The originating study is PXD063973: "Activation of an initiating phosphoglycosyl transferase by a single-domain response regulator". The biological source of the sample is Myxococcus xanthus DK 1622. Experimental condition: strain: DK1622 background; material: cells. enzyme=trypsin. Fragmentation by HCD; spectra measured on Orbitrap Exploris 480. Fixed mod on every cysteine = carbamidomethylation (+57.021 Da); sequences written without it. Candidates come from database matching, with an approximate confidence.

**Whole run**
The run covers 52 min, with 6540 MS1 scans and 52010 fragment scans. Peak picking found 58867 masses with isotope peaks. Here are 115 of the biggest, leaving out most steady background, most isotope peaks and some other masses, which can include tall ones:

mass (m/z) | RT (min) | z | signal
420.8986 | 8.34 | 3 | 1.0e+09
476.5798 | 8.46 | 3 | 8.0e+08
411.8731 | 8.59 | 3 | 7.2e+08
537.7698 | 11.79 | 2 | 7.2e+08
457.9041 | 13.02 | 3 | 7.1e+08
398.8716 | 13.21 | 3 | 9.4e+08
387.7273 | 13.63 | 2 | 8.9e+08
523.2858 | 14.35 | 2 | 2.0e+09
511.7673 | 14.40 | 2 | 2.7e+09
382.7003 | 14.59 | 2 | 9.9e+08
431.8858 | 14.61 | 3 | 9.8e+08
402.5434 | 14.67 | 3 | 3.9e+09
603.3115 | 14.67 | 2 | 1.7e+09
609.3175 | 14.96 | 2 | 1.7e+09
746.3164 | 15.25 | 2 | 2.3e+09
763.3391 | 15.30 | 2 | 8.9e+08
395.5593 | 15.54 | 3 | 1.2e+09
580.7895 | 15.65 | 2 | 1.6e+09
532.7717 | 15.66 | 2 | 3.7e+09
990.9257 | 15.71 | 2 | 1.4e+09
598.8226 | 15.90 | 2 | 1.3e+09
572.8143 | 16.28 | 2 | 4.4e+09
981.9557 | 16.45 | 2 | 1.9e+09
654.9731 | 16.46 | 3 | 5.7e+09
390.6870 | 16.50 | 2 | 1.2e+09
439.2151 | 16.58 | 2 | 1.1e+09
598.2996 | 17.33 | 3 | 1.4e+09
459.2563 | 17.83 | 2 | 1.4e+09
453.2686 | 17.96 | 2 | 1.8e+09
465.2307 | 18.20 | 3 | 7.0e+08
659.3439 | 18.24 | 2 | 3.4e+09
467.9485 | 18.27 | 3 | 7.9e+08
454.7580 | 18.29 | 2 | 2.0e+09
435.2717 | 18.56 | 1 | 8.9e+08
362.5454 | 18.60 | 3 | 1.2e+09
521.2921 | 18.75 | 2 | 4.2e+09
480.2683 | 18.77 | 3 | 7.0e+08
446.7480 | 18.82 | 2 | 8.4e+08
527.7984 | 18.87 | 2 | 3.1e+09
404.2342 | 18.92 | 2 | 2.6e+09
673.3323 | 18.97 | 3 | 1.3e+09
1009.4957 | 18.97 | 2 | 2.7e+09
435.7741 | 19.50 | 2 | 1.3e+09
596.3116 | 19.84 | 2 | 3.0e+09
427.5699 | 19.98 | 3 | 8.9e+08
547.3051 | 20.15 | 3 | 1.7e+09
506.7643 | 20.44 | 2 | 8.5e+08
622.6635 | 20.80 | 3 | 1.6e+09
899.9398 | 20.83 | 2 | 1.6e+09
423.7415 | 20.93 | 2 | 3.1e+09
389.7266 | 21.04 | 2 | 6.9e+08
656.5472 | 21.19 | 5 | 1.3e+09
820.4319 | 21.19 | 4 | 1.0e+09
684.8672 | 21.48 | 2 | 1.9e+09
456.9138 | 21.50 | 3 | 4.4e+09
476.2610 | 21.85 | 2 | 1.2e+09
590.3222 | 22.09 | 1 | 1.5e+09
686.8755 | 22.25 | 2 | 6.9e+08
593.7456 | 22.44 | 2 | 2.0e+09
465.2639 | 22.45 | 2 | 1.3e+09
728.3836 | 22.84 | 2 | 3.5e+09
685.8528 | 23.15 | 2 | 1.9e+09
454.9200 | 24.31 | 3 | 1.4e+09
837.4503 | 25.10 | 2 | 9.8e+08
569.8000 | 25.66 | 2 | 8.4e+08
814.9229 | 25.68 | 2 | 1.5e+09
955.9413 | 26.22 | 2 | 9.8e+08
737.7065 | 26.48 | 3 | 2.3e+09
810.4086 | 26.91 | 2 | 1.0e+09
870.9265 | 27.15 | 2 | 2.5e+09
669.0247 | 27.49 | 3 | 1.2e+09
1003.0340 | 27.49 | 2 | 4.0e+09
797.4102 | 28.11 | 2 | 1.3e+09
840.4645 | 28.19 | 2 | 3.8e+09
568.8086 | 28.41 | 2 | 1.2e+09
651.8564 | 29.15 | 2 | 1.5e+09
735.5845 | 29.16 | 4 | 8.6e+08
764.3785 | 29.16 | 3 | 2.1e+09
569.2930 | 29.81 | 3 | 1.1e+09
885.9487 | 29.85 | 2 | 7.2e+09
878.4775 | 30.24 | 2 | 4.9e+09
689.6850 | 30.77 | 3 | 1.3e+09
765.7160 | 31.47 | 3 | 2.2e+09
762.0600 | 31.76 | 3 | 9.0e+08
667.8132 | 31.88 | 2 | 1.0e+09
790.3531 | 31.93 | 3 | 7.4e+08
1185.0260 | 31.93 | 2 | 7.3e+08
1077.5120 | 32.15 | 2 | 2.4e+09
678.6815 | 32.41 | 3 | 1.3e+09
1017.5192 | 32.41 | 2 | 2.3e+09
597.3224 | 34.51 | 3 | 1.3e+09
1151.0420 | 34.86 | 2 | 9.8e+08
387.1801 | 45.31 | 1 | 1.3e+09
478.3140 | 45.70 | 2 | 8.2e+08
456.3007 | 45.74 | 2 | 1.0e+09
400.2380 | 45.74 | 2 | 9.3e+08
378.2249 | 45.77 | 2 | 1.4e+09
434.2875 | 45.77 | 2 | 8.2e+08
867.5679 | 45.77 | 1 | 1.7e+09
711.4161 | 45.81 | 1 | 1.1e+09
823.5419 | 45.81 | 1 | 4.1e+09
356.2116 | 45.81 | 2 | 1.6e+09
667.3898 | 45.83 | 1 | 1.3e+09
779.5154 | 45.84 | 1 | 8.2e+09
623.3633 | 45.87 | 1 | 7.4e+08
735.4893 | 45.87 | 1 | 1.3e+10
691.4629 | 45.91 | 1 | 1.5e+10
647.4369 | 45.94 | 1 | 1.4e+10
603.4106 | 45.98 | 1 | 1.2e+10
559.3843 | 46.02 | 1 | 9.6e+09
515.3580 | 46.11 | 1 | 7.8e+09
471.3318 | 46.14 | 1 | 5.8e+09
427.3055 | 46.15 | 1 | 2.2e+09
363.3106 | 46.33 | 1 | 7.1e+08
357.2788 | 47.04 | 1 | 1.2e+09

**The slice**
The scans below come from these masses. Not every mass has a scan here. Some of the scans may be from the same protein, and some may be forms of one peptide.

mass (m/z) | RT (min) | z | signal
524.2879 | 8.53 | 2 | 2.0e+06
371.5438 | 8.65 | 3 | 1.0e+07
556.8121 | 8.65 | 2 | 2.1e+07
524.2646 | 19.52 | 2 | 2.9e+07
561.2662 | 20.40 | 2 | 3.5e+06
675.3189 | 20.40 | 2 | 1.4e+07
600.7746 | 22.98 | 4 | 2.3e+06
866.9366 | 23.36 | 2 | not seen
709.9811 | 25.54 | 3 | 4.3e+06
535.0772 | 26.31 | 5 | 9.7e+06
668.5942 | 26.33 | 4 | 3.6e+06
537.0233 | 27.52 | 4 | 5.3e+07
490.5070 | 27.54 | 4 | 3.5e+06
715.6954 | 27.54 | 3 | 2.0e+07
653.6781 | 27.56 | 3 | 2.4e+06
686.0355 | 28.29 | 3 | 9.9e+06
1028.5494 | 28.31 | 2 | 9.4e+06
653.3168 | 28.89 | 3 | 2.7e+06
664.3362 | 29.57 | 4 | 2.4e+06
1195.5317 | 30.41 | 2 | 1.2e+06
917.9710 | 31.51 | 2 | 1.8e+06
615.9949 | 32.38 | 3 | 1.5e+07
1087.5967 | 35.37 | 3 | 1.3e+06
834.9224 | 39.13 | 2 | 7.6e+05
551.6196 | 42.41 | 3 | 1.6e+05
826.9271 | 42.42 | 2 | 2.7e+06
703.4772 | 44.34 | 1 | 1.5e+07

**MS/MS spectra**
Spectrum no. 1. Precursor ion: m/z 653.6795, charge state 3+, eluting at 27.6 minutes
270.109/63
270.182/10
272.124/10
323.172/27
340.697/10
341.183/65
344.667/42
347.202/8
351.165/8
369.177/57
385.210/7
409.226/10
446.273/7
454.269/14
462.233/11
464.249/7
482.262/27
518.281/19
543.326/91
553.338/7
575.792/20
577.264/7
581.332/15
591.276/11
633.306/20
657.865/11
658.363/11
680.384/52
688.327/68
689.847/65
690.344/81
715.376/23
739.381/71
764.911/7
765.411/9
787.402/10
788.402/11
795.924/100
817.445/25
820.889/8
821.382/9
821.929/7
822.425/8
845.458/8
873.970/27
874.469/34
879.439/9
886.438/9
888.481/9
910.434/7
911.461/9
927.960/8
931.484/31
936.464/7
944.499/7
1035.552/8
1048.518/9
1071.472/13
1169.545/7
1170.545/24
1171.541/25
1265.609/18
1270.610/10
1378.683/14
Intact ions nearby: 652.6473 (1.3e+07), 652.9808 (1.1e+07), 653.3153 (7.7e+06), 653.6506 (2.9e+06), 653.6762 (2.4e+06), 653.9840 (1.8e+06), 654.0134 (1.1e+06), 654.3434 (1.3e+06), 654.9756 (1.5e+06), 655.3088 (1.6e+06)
Suggested sequence: PDGVLVIDDFAHHPTAVR - probable, 90%
Source protein: UDP-N-acetylmuramate:L-alanyl-gamma-D-glutamyl-meso-diaminopimelate ligase (mpl, Q1DB17)
Annotated peaks: 270.109 = b3+; 270.182 = int(GVL); 272.124 = int(DGV); 340.697 = y6++; 341.183 = a4+; 351.165 = b4-H2O+; 369.177 = b4+; 385.210 = int(DGVL); 409.226 = y7++; 446.273 = y4+; 454.269 = a5+; 464.249 = b5-H2O+; 482.262 = b5+; 518.281 = y9++; 543.326 = y5+; 553.338 = a6+; 575.792 = y10++; 581.332 = b6+; 633.306 = y11++; 680.384 = y6+; 689.847 = y12++; 690.344 = y12++ isotope; 739.381 = y13++; 795.924 = y14++; 817.445 = y7+; 845.458 = y15++; 873.970 = y16++; 874.469 = y16++ isotope; 888.481 = y8+; 931.484 = y17++; 1035.552 = y9+; 1265.609 = y11+; 1378.683 = y12+

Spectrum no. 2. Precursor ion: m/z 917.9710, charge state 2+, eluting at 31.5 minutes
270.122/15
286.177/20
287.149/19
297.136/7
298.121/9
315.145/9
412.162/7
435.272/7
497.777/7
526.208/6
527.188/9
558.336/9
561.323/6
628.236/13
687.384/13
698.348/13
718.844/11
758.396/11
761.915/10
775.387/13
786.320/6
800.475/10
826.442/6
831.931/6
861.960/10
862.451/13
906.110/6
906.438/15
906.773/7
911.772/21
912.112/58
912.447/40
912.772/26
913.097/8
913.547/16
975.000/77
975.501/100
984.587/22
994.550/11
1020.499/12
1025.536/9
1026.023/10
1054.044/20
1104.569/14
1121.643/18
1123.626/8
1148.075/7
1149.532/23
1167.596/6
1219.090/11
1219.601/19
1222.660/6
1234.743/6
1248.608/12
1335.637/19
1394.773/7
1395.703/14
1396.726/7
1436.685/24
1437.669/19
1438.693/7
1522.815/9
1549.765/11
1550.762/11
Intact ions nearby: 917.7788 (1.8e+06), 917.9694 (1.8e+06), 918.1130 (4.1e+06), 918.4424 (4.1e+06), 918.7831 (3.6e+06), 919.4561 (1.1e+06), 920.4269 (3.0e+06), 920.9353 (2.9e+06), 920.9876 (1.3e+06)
Suggested sequence: TAILTSVEFDHADIFR - secure, 99%
Source protein: UDP-N-acetylmuramate:L-alanyl-gamma-D-glutamyl-meso-diaminopimelate ligase (mpl, Q1DB17)
Annotated peaks: 286.177 = b3+; 435.272 = y3+; 718.844 = y12++; 758.396 = y6+; 775.387 = y13++; 831.931 = y14++; 1020.499 = y8+; 1149.532 = y9+; 1248.608 = y10+; 1335.637 = y11+; 1436.685 = y12+; 1549.765 = y13+; 1550.762 = y13+ isotope
Likely also present: QWNDTGTPEAEGACLHALIEAQALR (3+), giving 315.145 = b2+; 558.336 = y5+; 687.384 = y6+; 913.547 = y8+; 984.587 = y9+; 1121.643 = y10+; 1522.815 = y14+

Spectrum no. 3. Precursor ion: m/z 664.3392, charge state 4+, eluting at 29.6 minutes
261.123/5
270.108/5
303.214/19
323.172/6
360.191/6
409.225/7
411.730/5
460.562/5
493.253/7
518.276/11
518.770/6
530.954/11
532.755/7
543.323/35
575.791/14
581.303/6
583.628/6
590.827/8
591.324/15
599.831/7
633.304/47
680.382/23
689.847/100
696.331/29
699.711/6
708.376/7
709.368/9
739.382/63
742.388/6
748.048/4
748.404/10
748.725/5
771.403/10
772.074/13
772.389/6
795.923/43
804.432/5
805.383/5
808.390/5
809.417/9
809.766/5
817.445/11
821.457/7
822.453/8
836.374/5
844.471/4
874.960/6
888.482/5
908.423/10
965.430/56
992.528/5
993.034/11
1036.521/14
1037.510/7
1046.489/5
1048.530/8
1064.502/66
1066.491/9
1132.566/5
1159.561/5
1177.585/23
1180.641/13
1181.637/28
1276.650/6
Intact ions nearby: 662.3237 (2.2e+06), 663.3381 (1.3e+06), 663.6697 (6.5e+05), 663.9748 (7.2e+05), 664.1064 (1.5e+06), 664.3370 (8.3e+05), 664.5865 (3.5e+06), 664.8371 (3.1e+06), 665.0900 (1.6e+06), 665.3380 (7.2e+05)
Relative to scan 1, this peptide measures about 695.31 Da heavier. Shared peaks include scan 1's y7++, y8+, y9++, y10++, y11++, y12++, y13++ and y14++. Moved by the same mass: scan 1's b3+ to 965.430 (b9+ here), b4+ to 1064.502 (b10+ here), b5+ to 1177.585 (b11+ here), b6+ to 1276.650 (b12+ here).
Suggested sequence: [Gln->pyro-Glu]-QEIRGEPDGVLVIDDFAHHPTAVR - secure, 99%
Source protein: UDP-N-acetylmuramate:L-alanyl-gamma-D-glutamyl-meso-diaminopimelate ligase (mpl, Q1DB17)
Annotated peaks: 270.108 = int(PDG); 409.225 = y7++; 493.253 = y13+++; 518.276 = y9++; 530.954 = y14+++; 532.755 = b10++; 543.323 = y5+; 575.791 = y10++; 633.304 = y11++; 680.382 = y6+; 689.847 = y12++; 696.331 = b6+; 739.382 = y13++; 795.923 = y14++; 817.445 = y7+; 888.482 = y8+; 965.430 = b9+; 1046.489 = b10-H2O+; 1064.502 = b10+; 1132.566 = y10-H2O+; 1177.585 = b11+; 1276.650 = b12+

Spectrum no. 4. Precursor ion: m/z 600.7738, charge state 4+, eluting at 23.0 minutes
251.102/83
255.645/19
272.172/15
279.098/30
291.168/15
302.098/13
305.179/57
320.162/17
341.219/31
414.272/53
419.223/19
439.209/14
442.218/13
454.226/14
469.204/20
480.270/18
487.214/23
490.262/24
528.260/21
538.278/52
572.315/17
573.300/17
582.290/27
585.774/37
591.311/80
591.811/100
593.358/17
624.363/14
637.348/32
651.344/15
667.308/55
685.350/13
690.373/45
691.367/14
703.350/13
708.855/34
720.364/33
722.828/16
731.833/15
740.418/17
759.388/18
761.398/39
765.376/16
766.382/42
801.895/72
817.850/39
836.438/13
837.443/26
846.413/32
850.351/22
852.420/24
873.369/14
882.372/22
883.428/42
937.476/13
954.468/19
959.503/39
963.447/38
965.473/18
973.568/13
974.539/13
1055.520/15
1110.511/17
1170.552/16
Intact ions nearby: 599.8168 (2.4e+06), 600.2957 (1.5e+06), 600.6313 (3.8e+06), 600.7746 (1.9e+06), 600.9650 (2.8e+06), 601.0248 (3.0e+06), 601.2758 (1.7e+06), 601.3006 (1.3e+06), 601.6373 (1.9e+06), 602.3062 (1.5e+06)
Suggested sequence: GPHFVVEGDEYDTAYWDKGSK - secure, 99%
Source protein: UDP-N-acetylmuramate:L-alanyl-gamma-D-glutamyl-meso-diaminopimelate ligase (mpl, Q1DB17)
Annotated peaks: 291.168 = y3+; 302.098 = int(EGD); 439.209 = b4+; 442.218 = y7++; 528.260 = y9++; 538.278 = b5+; 585.774 = y10++; 637.348 = b6+; 667.308 = y11++; 703.350 = y6-NH3+; 720.364 = y6+; 722.828 = y12-H2O++; 731.833 = y12++; 766.382 = b7+; 817.850 = y14++; 873.369 = y15-H2O++; 882.372 = y15++; 883.428 = y7+; 954.468 = y8+; 1055.520 = y9+; 1170.552 = y10+

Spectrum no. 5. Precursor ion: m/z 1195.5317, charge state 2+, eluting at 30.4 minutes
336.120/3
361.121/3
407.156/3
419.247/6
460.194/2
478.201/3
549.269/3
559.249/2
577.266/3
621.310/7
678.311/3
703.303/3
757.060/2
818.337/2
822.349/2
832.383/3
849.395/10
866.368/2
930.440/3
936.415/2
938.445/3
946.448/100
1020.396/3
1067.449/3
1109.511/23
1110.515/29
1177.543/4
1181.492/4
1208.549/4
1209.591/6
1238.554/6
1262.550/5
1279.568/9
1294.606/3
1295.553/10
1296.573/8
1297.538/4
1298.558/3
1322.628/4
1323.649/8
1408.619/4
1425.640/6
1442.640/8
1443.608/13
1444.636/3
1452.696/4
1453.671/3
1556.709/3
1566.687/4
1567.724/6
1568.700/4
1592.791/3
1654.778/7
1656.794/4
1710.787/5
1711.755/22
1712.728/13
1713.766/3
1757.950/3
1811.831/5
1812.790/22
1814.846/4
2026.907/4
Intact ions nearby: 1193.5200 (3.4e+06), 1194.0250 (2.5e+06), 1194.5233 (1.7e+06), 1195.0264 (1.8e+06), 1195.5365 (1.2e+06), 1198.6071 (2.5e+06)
Suggested sequence: AAGYDVTGSDENVYPPMSDMLR selected as M+2 - probable, 85%; else none of these - outside chance, 15%
Source protein: UDP-N-acetylmuramate:L-alanyl-gamma-D-glutamyl-meso-diaminopimelate ligase (mpl, Q1DB17)
Annotated peaks: 336.120 = int(GYD); 407.156 = int(AGYD); 419.247 = y3+; 478.201 = b5+; 549.269 = a6+; 559.249 = b6-H2O+; 577.266 = b6+; 621.310 = y5+; 678.311 = b7+; 822.349 = b9+; 832.383 = y7-NH3+; 849.395 = y7+; 946.448 = y8+; 1109.511 = y9+; 1110.515 = y9+ isotope; 1279.568 = b13+; 1322.628 = y11+; 1566.687 = y13+

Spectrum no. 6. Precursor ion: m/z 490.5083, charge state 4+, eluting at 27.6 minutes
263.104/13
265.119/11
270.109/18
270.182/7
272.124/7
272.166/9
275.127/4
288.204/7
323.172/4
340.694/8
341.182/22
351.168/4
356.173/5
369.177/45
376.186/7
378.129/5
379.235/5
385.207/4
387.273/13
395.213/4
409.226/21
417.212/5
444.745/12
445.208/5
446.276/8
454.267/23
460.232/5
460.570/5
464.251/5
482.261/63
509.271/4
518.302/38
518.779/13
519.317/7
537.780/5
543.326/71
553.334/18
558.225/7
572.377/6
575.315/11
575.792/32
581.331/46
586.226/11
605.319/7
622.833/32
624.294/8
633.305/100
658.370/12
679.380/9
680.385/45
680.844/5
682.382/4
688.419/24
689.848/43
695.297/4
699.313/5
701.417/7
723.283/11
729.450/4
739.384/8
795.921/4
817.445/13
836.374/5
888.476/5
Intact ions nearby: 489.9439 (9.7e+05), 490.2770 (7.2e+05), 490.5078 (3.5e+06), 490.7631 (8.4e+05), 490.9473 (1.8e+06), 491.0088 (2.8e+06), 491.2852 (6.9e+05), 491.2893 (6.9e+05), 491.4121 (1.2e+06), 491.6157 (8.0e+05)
Same neutral mass as scan 1, in a different charge state and at about the same time. Recurring here: that scan's y7+, y7++, y8+, y10++, y11++, y12++, y13++ and y14++.
Suggested sequence: PDGVLVIDDFAHHPTAVR - secure, 99%
Source protein: UDP-N-acetylmuramate:L-alanyl-gamma-D-glutamyl-meso-diaminopimelate ligase (mpl, Q1DB17)
Annotated peaks: 263.104 = int(DF); 270.109 = b3+; 270.182 = int(GVL); 272.124 = int(DGV); 272.166 = y5++; 275.127 = int(HH); 340.694 = y6++; 341.182 = a4+; 351.168 = b4-H2O+; 356.173 = int(FAH); 369.177 = b4+; 378.129 = int(DDF); 385.207 = int(DGVL); 409.226 = y7++; 444.745 = y8++; 446.276 = y4+; 454.267 = a5+; 460.232 = y12+++; 460.570 = y12+++ isotope; 464.251 = b5-H2O+; 482.261 = b5+; 509.271 = y9-H2O++; 543.326 = y5+; 553.334 = a6+; 575.792 = y10++; 581.331 = b6+; 624.294 = y11-H2O++; 633.305 = y11++; 680.385 = y6+; 680.844 = y12-H2O++; 689.848 = y12++; 739.384 = y13++; 795.921 = y14++; 817.445 = y7+; 888.476 = y8+

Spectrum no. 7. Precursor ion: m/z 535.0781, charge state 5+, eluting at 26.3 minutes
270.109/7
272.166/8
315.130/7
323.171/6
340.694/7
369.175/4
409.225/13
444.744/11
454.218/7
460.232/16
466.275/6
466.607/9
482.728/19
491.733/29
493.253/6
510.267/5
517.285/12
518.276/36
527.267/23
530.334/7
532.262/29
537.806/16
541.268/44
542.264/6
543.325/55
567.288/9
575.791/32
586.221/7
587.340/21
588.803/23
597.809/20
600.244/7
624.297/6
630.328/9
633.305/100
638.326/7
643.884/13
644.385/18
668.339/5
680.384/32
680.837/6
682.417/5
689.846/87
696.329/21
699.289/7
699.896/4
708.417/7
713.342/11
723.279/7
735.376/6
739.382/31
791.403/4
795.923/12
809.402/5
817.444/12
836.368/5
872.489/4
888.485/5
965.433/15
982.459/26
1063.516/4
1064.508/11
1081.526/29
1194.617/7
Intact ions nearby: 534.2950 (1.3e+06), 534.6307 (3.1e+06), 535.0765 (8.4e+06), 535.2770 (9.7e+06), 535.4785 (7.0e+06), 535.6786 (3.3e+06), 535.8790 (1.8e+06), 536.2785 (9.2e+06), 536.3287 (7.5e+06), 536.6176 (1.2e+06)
Against scan 3, the neutral mass is about 17.03 Da heavier. The peaks in common include scan 3's y8+, y9++, y10++, y11++, y12++, y13++, y13+++ and y14++. Shifted by that mass, divided by the ion's charge: that scan's b9+ to 982.459, b10+ to 1081.526, b10++ to 541.268, b11+ to 1194.617.
Suggested sequence: QEIRGEPDGVLVIDDFAHHPTAVR - probable, 90%
Source protein: UDP-N-acetylmuramate:L-alanyl-gamma-D-glutamyl-meso-diaminopimelate ligase (mpl, Q1DB17)
Annotated peaks: 270.109 = int(PDG); 272.166 = y5++; 340.694 = y6++; 369.175 = int(PDGV); 409.225 = y7++; 444.744 = y8++; 454.218 = b8-H2O++; 460.232 = y12+++; 482.728 = b9-H2O++; 491.733 = b9++; 493.253 = y13+++; 510.267 = b4-NH3+; 518.276 = y9++; 532.262 = b10-H2O++; 541.268 = b10++; 543.325 = y5+; 567.288 = b5-NH3+; 575.791 = y10++; 588.803 = b11-H2O++; 597.809 = b11++; 624.297 = y11-H2O++; 633.305 = y11++; 680.384 = y6+; 680.837 = y12-H2O++; 689.846 = y12++; 696.329 = b6-NH3+; 739.382 = y13++; 795.923 = y14++; 817.444 = y7+; 888.485 = y8+; 965.433 = b9-NH3+; 982.459 = b9+; 1063.516 = b10-H2O+; 1064.508 = b10-NH3+; 1081.526 = b10+; 1194.617 = b11+

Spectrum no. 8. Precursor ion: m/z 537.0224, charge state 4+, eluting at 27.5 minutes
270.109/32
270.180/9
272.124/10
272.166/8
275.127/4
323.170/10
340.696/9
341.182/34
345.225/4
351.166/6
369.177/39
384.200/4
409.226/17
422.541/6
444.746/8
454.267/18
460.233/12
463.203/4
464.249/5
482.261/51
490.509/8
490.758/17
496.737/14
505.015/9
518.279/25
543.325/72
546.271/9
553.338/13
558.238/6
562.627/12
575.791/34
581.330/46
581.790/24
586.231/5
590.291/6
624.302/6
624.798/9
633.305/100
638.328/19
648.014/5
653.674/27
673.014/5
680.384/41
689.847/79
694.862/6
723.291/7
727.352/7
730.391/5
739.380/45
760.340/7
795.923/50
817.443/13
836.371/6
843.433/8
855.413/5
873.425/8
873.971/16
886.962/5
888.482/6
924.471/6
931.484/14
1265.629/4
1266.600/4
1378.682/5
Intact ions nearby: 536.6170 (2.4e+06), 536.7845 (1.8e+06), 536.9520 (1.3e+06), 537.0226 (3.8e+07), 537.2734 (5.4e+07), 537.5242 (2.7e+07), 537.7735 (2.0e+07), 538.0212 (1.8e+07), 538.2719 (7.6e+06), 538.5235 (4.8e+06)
Relative to scan 1, the neutral mass is about 186.04 Da heavier. Shared peaks include that scan's y10++, y11++, y12+, y12++, y13++, y14++, y16++ and y17++.
Suggested sequence: GEPDGVLVIDDFAHHPTAVR - secure, 99%
Source protein: UDP-N-acetylmuramate:L-alanyl-gamma-D-glutamyl-meso-diaminopimelate ligase (mpl, Q1DB17)
Annotated peaks: 270.109 = int(PDG); 270.180 = int(GVL); 272.124 = int(DGV); 272.166 = y5++; 275.127 = int(HH); 340.696 = y6++; 345.225 = y3+; 369.177 = int(PDGV); 384.200 = y10+++; 409.226 = y7++; 422.541 = y11+++; 444.746 = y8++; 460.233 = y12+++; 482.261 = int(PDGVL); 490.509 = y18++++; 490.758 = y18++++ isotope; 518.279 = y9++; 543.325 = y5+; 575.791 = y10++; 581.330 = int(PDGVLV); 624.302 = y11-H2O++; 624.798 = y11-H2O++ isotope; 633.305 = y11++; 653.674 = y18+++; 680.384 = y6+; 689.847 = y12++; 739.380 = y13++; 795.923 = y14++; 817.443 = y7+; 873.971 = y16++; 888.482 = y8+; 931.484 = y17++; 1378.682 = y12+

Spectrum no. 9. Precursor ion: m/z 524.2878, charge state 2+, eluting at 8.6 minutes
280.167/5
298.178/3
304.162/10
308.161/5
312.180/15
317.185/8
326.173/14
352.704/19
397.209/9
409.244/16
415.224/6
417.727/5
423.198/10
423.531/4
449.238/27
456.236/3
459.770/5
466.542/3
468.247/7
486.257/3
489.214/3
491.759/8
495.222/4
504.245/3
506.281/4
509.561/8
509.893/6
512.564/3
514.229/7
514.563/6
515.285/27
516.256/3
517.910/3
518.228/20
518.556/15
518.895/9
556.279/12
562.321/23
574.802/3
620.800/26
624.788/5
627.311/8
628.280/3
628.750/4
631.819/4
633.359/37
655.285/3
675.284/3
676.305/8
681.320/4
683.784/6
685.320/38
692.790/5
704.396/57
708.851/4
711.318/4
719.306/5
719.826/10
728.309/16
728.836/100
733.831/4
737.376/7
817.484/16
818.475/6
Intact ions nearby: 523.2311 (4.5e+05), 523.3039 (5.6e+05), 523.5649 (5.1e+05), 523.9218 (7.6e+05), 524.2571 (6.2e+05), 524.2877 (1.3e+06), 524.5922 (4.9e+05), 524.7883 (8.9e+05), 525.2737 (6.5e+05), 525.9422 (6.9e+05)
Suggested sequence: ETIAAIHHR - secure, 99%
Source protein: UDP-N-acetylmuramate:L-alanyl-gamma-D-glutamyl-meso-diaminopimelate ligase (mpl, Q1DB17)
Annotated peaks: 312.180 = y2+; 317.185 = y5++; 326.173 = b3-H2O+; 352.704 = y6++; 397.209 = b4-H2O+; 409.244 = y7++; 415.224 = b4+; 449.238 = y3+; 459.770 = y8++; 468.247 = b5-H2O+; 486.257 = b5+; 515.285 = precursor-H2O++; 562.321 = y4+; 633.359 = y5+; 704.396 = y6+; 817.484 = y7+

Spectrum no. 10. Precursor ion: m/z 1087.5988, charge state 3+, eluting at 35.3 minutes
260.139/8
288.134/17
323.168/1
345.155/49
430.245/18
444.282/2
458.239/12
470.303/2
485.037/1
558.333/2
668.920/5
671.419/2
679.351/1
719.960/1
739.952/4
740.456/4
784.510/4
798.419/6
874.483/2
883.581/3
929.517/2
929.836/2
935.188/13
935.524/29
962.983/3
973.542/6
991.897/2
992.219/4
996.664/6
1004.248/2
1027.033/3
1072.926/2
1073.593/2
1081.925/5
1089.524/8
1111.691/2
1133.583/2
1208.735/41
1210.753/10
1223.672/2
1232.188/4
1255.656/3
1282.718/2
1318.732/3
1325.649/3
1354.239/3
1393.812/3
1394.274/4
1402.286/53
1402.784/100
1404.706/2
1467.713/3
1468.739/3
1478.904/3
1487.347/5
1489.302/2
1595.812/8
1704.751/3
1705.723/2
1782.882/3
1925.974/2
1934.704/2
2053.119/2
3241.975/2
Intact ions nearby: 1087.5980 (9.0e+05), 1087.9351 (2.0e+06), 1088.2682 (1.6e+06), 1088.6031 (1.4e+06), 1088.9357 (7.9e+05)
Suggested sequence: TWGIPAATPYRPENLDAAKPDLVIIGNVIR - probable, 90%
Source protein: UDP-N-acetylmuramate:L-alanyl-gamma-D-glutamyl-meso-diaminopimelate ligase (mpl, Q1DB17)
Annotated peaks: 260.139 = a2+; 288.134 = b2+; 345.155 = b3+; 430.245 = a4+; 458.239 = b4+; 558.333 = y5+; 668.920 = y12++; 671.419 = y6+; 679.351 = b7-H2O+; 739.952 = y14++; 740.456 = y14++ isotope; 784.510 = y7+; 798.419 = b8+; 883.581 = y8+; 962.983 = b18++; 991.897 = y28+++; 996.664 = y9+; 1027.033 = b19++; 1081.925 = precursor-NH3+++; 1111.691 = y10+; 1208.735 = y11+; 1223.672 = y22-NH3++; 1232.188 = y22++; 1282.718 = y23++; 1402.286 = y26++; 1402.784 = y26++ isotope; 1478.904 = y14+; 1487.347 = y28++; 1782.882 = b16+

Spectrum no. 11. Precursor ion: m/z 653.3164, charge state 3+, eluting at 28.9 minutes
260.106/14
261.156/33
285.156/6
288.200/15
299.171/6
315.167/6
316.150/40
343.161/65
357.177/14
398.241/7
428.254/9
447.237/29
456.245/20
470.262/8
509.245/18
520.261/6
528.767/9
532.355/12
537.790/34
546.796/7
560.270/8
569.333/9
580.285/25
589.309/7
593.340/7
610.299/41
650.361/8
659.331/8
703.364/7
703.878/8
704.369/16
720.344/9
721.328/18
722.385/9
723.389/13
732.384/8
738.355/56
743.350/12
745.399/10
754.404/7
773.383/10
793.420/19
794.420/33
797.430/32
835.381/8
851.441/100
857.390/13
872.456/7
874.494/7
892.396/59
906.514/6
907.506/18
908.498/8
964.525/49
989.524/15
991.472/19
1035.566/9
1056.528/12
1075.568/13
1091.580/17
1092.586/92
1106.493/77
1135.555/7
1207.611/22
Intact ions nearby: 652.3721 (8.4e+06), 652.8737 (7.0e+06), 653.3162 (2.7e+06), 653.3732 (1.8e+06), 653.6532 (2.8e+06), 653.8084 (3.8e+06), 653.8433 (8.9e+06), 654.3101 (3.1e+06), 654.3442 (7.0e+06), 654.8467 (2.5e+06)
Suggested sequence: DPSFLVGGVTQNYAGNYR - probable, 90%
Source protein: UDP-N-acetylmuramate:L-alanyl-gamma-D-glutamyl-meso-diaminopimelate ligase (mpl, Q1DB17)
Annotated peaks: 509.245 = y4+; 560.270 = b5+; 580.285 = y5+; 659.331 = b6+; 743.350 = y6+; 773.383 = b8+; 857.390 = y7+; 872.456 = b9+
Likely also present: TVDVGMDWDLR (2+), giving 316.150 = b3+; 589.309 = y4+; 835.381 = y6+; 892.396 = y7+; 991.472 = y8+; 1106.493 = y9+

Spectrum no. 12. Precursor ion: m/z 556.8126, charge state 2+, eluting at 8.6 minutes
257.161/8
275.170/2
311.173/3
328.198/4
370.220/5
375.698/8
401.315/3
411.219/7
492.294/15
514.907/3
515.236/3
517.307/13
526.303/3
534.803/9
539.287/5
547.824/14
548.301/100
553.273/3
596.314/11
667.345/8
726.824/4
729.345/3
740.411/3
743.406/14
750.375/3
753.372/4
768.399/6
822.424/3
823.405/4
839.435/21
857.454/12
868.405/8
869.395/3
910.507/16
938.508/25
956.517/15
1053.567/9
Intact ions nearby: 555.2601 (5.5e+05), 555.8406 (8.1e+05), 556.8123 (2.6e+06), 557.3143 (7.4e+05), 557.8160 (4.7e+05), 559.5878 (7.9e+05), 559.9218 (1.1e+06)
Suggested sequence: RVNPEATAVR - secure, 99%
Source protein: UDP-N-acetylmuramate:L-alanyl-gamma-D-glutamyl-meso-diaminopimelate ligase (mpl, Q1DB17)
Annotated peaks: 257.161 = y2-NH3+; 311.173 = int(VNP); 328.198 = y3-NH3+; 370.220 = b3+; 375.698 = b7-H2O++; 411.219 = b8-H2O++; 517.307 = y5+; 548.301 = precursor-NH3++; 596.314 = b5+; 667.345 = b6+; 743.406 = y7+; 768.399 = b7+; 839.435 = b8+; 857.454 = y8+; 910.507 = a9+; 938.508 = b9+; 956.517 = y9+

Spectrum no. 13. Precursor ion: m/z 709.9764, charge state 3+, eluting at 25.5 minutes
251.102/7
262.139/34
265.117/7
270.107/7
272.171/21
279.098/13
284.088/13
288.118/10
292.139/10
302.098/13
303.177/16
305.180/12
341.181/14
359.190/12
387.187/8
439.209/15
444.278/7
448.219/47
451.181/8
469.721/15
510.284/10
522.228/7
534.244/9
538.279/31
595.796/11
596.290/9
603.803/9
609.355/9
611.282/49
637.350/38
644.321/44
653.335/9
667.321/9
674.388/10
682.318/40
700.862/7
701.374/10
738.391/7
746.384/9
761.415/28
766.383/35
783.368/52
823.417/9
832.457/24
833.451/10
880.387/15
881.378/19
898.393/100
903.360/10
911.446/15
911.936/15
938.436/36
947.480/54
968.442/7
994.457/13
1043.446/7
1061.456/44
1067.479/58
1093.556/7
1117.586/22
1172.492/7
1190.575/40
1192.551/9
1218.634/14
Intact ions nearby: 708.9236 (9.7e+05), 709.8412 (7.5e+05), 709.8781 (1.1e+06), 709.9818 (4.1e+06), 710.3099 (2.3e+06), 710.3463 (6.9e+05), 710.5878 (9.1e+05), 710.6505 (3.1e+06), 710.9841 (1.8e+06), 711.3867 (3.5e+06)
Compared with scan 4, the neutral mass is about 272.16 Da lighter. Recurring here: scan 4's b4+, b5+, b6+ and b7+. Shifted by that mass: scan 4's y7+ to 611.282 (y4+ here), y8+ to 682.318 (y5+ here), y9+ to 783.368 (y6+ here), y10+ to 898.393 (y7+ here).
Suggested sequence: GPHFVVEGDEYDTAYWDK - probable, 90%
Source protein: UDP-N-acetylmuramate:L-alanyl-gamma-D-glutamyl-meso-diaminopimelate ligase (mpl, Q1DB17)
Annotated peaks: 251.102 = int(YD-CO); 262.139 = y2+; 270.107 = int(DTA-H2O); 279.098 = int(YD); 284.088 = int(EGD-H2O); 288.118 = int(DTA); 292.139 = b3+; 302.098 = int(EGD); 439.209 = b4+; 448.219 = y3+; 451.181 = int(YDTA); 469.721 = b9++; 510.284 = a5+; 522.228 = y8-H2O++; 534.244 = b10++; 538.279 = b5+; 609.355 = a6+; 611.282 = y4+; 637.350 = b6+; 682.318 = y5+; 738.391 = a7+; 766.383 = b7+; 783.368 = y6+; 880.387 = y7-H2O+; 898.393 = y7+; 938.436 = b9+; 1043.446 = y8-H2O+; 1061.456 = y8+; 1067.479 = b10+; 1172.492 = y9-H2O+

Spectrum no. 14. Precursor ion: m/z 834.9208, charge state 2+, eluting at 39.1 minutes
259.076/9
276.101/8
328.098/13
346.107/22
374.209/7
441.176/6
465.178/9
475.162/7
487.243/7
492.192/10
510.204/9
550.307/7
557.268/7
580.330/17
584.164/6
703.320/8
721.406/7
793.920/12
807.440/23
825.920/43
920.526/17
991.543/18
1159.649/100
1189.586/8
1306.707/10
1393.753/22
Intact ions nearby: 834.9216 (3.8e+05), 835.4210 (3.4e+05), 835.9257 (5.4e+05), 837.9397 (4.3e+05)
Suggested sequence: QM[Oxidation]SFPAALGSLFLDR - secure, 99%
Source protein: UDP-N-acetylmuramate:L-alanyl-gamma-D-glutamyl-meso-diaminopimelate ligase (mpl, Q1DB17)
Annotated peaks: 259.076 = b2-NH3+; 276.101 = b2+; 346.107 = b3-NH3+; 492.192 = b4-H2O+; 510.204 = b4+; 550.307 = y4+; 580.330 = y11++; 807.440 = y7+; 825.920 = precursor-H2O++; 920.526 = y8+; 1159.649 = y11+; 1306.707 = y12+; 1393.753 = y13+

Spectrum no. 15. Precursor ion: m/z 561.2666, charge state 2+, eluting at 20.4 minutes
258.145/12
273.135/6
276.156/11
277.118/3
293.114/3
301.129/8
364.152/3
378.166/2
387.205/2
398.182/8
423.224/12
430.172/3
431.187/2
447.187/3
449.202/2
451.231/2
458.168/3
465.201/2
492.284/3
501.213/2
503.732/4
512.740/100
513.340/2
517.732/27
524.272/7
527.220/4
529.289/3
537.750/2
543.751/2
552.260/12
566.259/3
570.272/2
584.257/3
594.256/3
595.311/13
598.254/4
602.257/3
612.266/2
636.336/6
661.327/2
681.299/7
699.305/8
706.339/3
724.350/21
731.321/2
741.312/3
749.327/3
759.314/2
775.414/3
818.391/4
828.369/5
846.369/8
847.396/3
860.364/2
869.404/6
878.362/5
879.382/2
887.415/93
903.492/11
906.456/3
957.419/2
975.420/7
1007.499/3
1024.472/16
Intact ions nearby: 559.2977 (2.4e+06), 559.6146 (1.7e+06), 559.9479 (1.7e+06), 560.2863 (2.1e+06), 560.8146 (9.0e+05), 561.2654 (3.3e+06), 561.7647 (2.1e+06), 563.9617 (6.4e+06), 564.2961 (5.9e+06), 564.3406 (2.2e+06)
Suggested sequence: PHYEATFEK - secure, 99%
Source protein: UDP-N-acetylmuramate:L-alanyl-gamma-D-glutamyl-meso-diaminopimelate ligase (mpl, Q1DB17)
Annotated peaks: 258.145 = y2-H2O+; 273.135 = int(HY-CO); 276.156 = y2+; 277.118 = int(FE); 293.114 = int(YE); 301.129 = int(HY); 364.152 = int(YEA); 378.166 = int(TFE); 398.182 = b3+; 423.224 = y3+; 430.172 = int(HYE); 449.202 = int(EATF); 465.201 = int(YEAT); 501.213 = int(HYEA); 503.732 = y8-H2O++; 512.740 = y8++; 524.272 = y4+; 527.220 = b4+; 552.260 = precursor-H2O++; 595.311 = y5+; 598.254 = b5+; 681.299 = b6-H2O+; 699.305 = b6+; 706.339 = y6-H2O+; 724.350 = y6+; 828.369 = b7-H2O+; 846.369 = b7+; 869.404 = y7-H2O+; 887.415 = y7+; 957.419 = b8-H2O+; 975.420 = b8+; 1024.472 = y8+

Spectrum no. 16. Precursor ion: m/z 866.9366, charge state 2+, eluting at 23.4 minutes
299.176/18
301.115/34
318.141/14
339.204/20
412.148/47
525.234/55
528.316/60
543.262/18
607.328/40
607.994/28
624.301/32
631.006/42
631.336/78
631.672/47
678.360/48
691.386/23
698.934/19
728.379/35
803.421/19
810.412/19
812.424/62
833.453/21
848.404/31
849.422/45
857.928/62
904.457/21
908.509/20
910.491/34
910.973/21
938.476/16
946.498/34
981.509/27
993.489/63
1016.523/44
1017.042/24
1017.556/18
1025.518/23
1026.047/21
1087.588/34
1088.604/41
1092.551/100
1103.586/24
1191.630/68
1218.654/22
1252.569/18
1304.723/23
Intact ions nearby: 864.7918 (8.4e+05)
Suggested sequence: QDGQLVVCAAYPNAVK - secure, 99%
Source protein: UDP-N-acetylmuramate:L-alanyl-gamma-D-glutamyl-meso-diaminopimelate ligase (mpl, Q1DB17)
Annotated peaks: 299.176 = int(GQL); 301.115 = b3+; 412.148 = b4-NH3+; 525.234 = b5-NH3+; 528.316 = y5+; 624.301 = b6-NH3+; 691.386 = y6+; 833.453 = y8+; 857.928 = precursor-H2O++; 993.489 = y9+; 1092.551 = y10+; 1191.630 = y11+; 1304.723 = y12+

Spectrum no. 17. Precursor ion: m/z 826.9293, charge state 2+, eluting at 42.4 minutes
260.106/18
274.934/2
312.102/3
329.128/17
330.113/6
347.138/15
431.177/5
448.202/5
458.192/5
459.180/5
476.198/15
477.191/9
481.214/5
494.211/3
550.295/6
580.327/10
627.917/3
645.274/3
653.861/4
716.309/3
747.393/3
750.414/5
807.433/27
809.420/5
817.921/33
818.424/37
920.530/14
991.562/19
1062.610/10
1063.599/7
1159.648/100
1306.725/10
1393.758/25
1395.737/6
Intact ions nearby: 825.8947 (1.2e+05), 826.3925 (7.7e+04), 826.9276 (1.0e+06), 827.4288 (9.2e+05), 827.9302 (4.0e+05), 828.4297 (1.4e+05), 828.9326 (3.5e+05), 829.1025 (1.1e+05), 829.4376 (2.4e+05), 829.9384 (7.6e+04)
Compared with scan 14, this peptide measures about 15.98 Da lighter. Shared peaks include scan 14's y4+, y7+, y8+, y11+, y11++, y12+ and y13+. Shifted by that mass: scan 14's b4+ to 494.211.
Suggested sequence: QMSFPAALGSLFLDR - secure, 99%
Source protein: UDP-N-acetylmuramate:L-alanyl-gamma-D-glutamyl-meso-diaminopimelate ligase (mpl, Q1DB17)
Annotated peaks: 260.106 = b2+; 329.128 = b3-H2O+; 330.113 = b3-NH3+; 347.138 = b3+; 476.198 = b4-H2O+; 494.211 = b4+; 550.295 = y4+; 580.327 = y11++; 645.274 = b6-NH3+; 653.861 = y12++; 716.309 = b7-NH3+; 750.414 = y6+; 807.433 = y7+; 817.921 = precursor-H2O++; 818.424 = precursor-NH3++; 920.530 = y8+; 991.562 = y9+; 1062.610 = y10+; 1159.648 = y11+; 1306.725 = y12+; 1393.758 = y13+

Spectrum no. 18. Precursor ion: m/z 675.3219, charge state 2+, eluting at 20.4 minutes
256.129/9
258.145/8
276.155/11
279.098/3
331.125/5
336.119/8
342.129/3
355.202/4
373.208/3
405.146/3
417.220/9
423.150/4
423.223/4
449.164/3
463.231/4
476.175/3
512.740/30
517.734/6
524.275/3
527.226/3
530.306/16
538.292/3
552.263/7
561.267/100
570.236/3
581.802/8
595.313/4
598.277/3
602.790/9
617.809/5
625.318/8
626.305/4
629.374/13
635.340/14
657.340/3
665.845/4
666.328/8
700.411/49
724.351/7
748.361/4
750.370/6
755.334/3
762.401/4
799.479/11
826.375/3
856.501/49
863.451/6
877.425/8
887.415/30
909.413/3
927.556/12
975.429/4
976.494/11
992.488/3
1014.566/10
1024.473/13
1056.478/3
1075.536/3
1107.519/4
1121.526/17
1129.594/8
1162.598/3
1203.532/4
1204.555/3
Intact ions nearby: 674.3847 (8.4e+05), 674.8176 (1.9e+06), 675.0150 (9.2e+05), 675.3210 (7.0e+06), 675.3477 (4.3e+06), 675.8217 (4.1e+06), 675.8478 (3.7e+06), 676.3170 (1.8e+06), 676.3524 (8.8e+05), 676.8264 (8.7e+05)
Compared with scan 15, this peptide measures about 228.11 Da heavier. The two peak together, so the shorter may have broken off the longer in the ion source. The peaks in common include scan 15's y2+, y3+, y4+, y5+, y6+, y7+, y8+ and y8++. Moved by the same mass: that scan's b4+ to 755.334 (b6+ here), b5+ to 826.375 (b7+ here), b8+ to 1203.532 (b10+ here).
Suggested sequence: DLPHYEATFEK - secure, 99%
Source protein: UDP-N-acetylmuramate:L-alanyl-gamma-D-glutamyl-meso-diaminopimelate ligase (mpl, Q1DB17)
Annotated peaks: 258.145 = y2-H2O+; 276.155 = y2+; 423.223 = y3+; 463.231 = b4+; 512.740 = y8++; 524.275 = y4+; 527.226 = int(PHYE); 552.263 = y9-H2O++; 561.267 = y9++; 595.313 = y5+; 617.809 = y10++; 724.351 = y6+; 755.334 = b6+; 826.375 = b7+; 887.415 = y7+; 909.413 = b8-H2O+; 1024.473 = y8+; 1056.478 = b9-H2O+; 1121.526 = y9+; 1203.532 = b10+
Likely also present: GYDSAGVAVLNQR (2+), giving 336.119 = b3+; 417.220 = y3+; 423.150 = b4+; 530.306 = y4+; 629.374 = y5+; 700.411 = y6+; 799.479 = y7+; 856.501 = y8+; 1014.566 = y10+; 1129.594 = y11+

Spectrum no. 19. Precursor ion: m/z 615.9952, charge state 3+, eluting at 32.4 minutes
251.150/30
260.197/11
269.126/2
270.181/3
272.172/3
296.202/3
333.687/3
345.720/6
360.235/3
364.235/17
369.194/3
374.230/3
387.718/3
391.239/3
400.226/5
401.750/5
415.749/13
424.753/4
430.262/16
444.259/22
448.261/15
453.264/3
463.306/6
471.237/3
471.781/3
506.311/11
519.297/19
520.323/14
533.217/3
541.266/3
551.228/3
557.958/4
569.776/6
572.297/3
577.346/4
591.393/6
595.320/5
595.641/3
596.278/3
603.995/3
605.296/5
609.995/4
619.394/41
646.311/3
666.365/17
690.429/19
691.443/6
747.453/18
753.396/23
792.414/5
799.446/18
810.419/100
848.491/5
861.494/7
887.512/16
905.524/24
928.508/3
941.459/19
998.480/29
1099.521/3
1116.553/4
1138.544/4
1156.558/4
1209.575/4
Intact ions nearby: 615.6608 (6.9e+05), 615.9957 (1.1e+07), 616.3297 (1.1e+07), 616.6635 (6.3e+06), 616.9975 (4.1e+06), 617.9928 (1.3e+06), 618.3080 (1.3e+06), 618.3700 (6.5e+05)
Suggested sequence: IHLVGVAGTGMGSFAGMLK - secure, 99%
Source protein: UDP-N-acetylmuramate:L-alanyl-gamma-D-glutamyl-meso-diaminopimelate ligase (mpl, Q1DB17)
Annotated peaks: 251.150 = b2+; 260.197 = y2+; 270.181 = int(LVG); 333.687 = y6++; 345.720 = b7++; 364.235 = b3+; 374.230 = b8++; 391.239 = y3+; 415.749 = b9-H2O++; 424.753 = b9++; 444.259 = b10-H2O++; 448.261 = y4+; 453.264 = b10++; 463.306 = b4+; 471.237 = y9++; 519.297 = y5+; 520.323 = b5+; 541.266 = y11-H2O++; 569.776 = y12-H2O++; 605.296 = y13-H2O++; 609.995 = precursor-H2O+++; 619.394 = b6+; 666.365 = y6+; 690.429 = b7+; 747.453 = b8+; 753.396 = y7+; 792.414 = y8-H2O+; 810.419 = y8+; 848.491 = b9+; 887.512 = b10-H2O+; 905.524 = b10+; 941.459 = y9+; 998.480 = y10+; 1099.521 = y11+; 1138.544 = y12-H2O+; 1156.558 = y12+; 1209.575 = y13-H2O+

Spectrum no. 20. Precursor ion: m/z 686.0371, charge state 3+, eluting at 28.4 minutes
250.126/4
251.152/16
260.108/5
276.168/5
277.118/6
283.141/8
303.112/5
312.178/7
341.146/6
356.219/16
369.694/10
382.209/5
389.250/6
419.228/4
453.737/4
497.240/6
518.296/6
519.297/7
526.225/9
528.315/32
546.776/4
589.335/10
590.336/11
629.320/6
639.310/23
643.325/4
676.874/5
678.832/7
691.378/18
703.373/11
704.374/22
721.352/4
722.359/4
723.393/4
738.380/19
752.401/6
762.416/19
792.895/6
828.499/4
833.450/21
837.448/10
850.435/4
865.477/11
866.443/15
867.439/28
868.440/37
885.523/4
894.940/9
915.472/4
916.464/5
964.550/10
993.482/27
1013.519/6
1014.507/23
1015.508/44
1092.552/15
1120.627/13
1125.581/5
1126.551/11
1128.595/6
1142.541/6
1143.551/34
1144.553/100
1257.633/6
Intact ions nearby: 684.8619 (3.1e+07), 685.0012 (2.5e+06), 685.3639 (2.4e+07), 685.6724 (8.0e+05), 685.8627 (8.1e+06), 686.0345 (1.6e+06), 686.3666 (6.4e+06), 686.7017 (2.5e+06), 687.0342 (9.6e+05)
Against scan 16, this peptide measures about 323.23 Da heavier. The peaks in common include that scan's y5+, y6+, y8+, y9+ and y10+.
Suggested sequence: LIPQDGQLVVCAAYPNAVK - secure, 99%
Source protein: UDP-N-acetylmuramate:L-alanyl-gamma-D-glutamyl-meso-diaminopimelate ligase (mpl, Q1DB17)
Annotated peaks: 283.141 = int(PNA); 303.112 = int(CAA); 341.146 = int(PQD); 382.209 = int(PNAV); 497.240 = y9++; 526.225 = int(PQDGQ); 528.315 = y5+; 546.776 = y10++; 639.310 = int(PQDGQL); 691.378 = y6+; 752.401 = b7+; 762.416 = y7+; 833.450 = y8+; 865.477 = b8+; 915.472 = y17++; 964.550 = b9+; 993.482 = y9+; 1092.552 = y10+
Likely also present: LIEFYNAELTR (2+), giving 276.168 = y2+; 356.219 = b3+; 389.250 = y3+; 518.296 = y4+; 589.335 = y5+; 703.373 = y6+; 866.443 = y7+

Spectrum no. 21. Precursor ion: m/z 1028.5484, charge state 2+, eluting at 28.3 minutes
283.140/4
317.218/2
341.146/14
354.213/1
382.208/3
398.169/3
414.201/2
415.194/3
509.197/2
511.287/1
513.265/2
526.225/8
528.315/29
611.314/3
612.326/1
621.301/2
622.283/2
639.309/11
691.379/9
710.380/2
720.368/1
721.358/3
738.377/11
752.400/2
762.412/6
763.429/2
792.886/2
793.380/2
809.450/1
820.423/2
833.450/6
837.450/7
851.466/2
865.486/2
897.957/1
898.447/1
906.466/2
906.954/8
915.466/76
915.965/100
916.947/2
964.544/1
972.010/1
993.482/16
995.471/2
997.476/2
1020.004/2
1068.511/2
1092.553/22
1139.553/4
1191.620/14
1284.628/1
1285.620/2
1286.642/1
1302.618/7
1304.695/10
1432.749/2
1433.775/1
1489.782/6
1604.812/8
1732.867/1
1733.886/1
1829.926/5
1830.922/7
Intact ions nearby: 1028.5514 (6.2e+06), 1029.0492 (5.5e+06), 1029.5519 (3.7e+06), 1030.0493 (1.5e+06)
Same neutral mass as scan 20, at another charge and at about the same time. Shared peaks include that scan's b9+, y5+, y6+, y7+, y8+, y9+, y10+ and y17++.
Suggested sequence: LIPQDGQLVVCAAYPNAVK - secure, 99%
Source protein: UDP-N-acetylmuramate:L-alanyl-gamma-D-glutamyl-meso-diaminopimelate ligase (mpl, Q1DB17)
Annotated peaks: 283.140 = int(PNA); 317.218 = y3+; 341.146 = int(PQD); 382.208 = int(PNAV); 398.169 = int(PQDG); 414.201 = int(DGQL); 511.287 = y5-NH3+; 526.225 = int(PQDGQ); 528.315 = y5+; 639.309 = int(PQDGQL); 691.379 = y6+; 752.400 = b7+; 762.412 = y7+; 833.450 = y8+; 865.486 = b8+; 906.466 = y17-H2O++; 906.954 = y17-NH3++; 915.466 = y17++; 915.965 = y17++ isotope; 964.544 = b9+; 972.010 = y18++; 993.482 = y9+; 1092.553 = y10+; 1191.620 = y11+; 1304.695 = y12+; 1432.749 = y13+; 1489.782 = y14+; 1604.812 = y15+; 1732.867 = y16+; 1829.926 = y17+; 1830.922 = y17+ isotope

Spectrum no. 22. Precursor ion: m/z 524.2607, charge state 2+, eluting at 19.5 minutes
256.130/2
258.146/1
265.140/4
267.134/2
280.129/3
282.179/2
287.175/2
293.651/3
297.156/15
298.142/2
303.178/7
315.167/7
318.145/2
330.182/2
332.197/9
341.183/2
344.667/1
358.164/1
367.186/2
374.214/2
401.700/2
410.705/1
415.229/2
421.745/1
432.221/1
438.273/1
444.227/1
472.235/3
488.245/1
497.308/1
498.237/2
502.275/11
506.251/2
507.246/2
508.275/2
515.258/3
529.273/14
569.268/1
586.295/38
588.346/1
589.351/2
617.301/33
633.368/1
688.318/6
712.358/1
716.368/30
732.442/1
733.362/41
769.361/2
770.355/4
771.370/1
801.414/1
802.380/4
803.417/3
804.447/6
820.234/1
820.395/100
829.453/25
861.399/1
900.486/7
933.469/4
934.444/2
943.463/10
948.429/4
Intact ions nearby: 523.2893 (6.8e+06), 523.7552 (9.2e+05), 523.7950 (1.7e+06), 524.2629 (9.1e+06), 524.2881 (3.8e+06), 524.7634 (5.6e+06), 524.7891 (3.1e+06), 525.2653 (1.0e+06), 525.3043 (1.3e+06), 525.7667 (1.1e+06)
Suggested sequence: NLSFGPEGAR - probable, 90%
Source protein: UDP-N-acetylmuramate:L-alanyl-gamma-D-glutamyl-meso-diaminopimelate ligase (mpl, Q1DB17)
Annotated peaks: 265.140 = y5++; 287.175 = a3+; 293.651 = y6++; 297.156 = b3-H2O+; 298.142 = b3-NH3+; 303.178 = y3+; 315.167 = b3+; 367.186 = y7++; 401.700 = y8-H2O++; 410.705 = y8++; 432.221 = y4+; 444.227 = b4-H2O+; 515.258 = precursor-H2O++; 529.273 = y5+; 569.268 = y6-NH3+; 586.295 = y6+; 733.362 = y7+; 802.380 = b8+; 820.395 = y8+
Likely also present: FALVDQQAR (2+), giving 332.197 = b3+; 374.214 = y3+; 502.275 = y4+; 617.301 = y5+; 716.368 = y6+; 829.453 = y7+; 900.486 = y8+

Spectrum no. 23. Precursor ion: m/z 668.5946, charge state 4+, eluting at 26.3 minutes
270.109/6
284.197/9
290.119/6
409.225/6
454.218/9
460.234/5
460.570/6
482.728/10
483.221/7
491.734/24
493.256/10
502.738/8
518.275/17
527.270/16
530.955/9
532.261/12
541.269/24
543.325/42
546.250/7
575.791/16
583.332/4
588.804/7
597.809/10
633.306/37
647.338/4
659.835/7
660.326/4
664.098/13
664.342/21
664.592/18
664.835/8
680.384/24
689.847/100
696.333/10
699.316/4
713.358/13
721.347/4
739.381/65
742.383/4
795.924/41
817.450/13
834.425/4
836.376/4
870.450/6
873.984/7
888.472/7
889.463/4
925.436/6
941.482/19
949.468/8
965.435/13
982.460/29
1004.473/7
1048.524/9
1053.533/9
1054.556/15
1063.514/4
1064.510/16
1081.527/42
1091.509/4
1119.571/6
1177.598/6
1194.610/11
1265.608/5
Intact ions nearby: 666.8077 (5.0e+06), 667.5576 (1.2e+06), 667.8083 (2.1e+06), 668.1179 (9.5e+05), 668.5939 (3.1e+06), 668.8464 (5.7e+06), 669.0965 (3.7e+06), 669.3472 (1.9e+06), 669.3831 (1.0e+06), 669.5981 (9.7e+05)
The same neutral mass as scan 7, in a different charge state and at about the same time. Recurring here: that scan's y9++, y10++, y11++, y12++, y12+++, y13++, y13+++ and y14++.
Suggested sequence: QEIRGEPDGVLVIDDFAHHPTAVR - secure, 99%
Source protein: UDP-N-acetylmuramate:L-alanyl-gamma-D-glutamyl-meso-diaminopimelate ligase (mpl, Q1DB17)
Annotated peaks: 270.109 = int(PDG); 409.225 = y7++; 454.218 = b8-H2O++; 460.234 = y12+++; 460.570 = y12+++ isotope; 482.728 = b9-H2O++; 483.221 = b9-NH3++; 491.734 = b9++; 493.256 = y13+++; 518.275 = y9++; 530.955 = y14+++; 532.261 = b10-H2O++; 541.269 = b10++; 543.325 = y5+; 575.791 = y10++; 588.804 = b11-H2O++; 597.809 = b11++; 633.306 = y11++; 647.338 = b12++; 664.098 = precursor-H2O++++; 664.342 = precursor-NH3++++; 664.592 = precursor-NH3++++ isotope; 680.384 = y6+; 689.847 = y12++; 696.333 = b6-NH3+; 713.358 = b6+; 739.381 = y13++; 795.924 = y14++; 817.450 = y7+; 888.472 = y8+; 925.436 = b8+; 965.435 = b9-NH3+; 982.460 = b9+; 1053.533 = a10+; 1063.514 = b10-H2O+; 1064.510 = b10-NH3+; 1081.527 = b10+; 1194.610 = b11+; 1265.608 = y11+

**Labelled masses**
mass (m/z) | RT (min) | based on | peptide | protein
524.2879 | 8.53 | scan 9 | ETIAAIHHR | mpl
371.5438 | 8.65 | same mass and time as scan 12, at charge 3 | RVNPEATAVR | mpl
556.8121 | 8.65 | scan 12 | RVNPEATAVR | mpl
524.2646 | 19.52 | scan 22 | NLSFGPEGAR | mpl
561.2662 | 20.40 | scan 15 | PHYEATFEK | mpl
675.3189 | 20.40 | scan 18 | DLPHYEATFEK | mpl
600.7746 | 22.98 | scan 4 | GPHFVVEGDEYDTAYWDKGSK | mpl
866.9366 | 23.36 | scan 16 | QDGQLVVCAAYPNAVK | mpl
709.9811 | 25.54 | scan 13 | GPHFVVEGDEYDTAYWDK | mpl
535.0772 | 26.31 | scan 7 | QEIRGEPDGVLVIDDFAHHPTAVR | mpl
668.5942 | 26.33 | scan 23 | QEIRGEPDGVLVIDDFAHHPTAVR | mpl
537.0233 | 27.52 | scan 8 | GEPDGVLVIDDFAHHPTAVR | mpl
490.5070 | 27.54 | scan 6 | PDGVLVIDDFAHHPTAVR | mpl
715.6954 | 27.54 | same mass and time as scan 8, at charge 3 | GEPDGVLVIDDFAHHPTAVR | mpl
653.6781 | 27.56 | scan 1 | PDGVLVIDDFAHHPTAVR | mpl
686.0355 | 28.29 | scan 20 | LIPQDGQLVVCAAYPNAVK | mpl
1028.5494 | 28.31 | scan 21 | LIPQDGQLVVCAAYPNAVK | mpl
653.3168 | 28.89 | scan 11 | DPSFLVGGVTQNYAGNYR | mpl
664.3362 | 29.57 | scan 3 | [Gln->pyro-Glu]-QEIRGEPDGVLVIDDFAHHPTAVR | mpl
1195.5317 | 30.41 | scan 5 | AAGYDVTGSDENVYPPMSDMLR selected as M+2 | mpl
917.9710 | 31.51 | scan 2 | TAILTSVEFDHADIFR | mpl
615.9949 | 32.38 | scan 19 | IHLVGVAGTGMGSFAGMLK | mpl
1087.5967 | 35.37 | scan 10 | TWGIPAATPYRPENLDAAKPDLVIIGNVIR | mpl
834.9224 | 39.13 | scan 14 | QM[Oxidation]SFPAALGSLFLDR | mpl
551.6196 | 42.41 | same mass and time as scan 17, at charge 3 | QMSFPAALGSLFLDR | mpl
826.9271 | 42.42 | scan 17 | QMSFPAALGSLFLDR | mpl
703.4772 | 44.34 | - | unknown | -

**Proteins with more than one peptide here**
- Scans 1, 2, 3, 4, 5, 6, 7, 8, 9, 10, 11, 12, 13, 14, 15, 16, 17, 18, 19, 20, 21, 22 and 23: 18 peptides of UDP-N-acetylmuramate:L-alanyl-gamma-D-glutamyl-meso-diaminopimelate ligase (mpl, Q1DB17). These scans cover residues 4-84, 90-104, 133-150, 154-174, 182-208, 212-230, 257-266 and 323-355 of its 474 residues.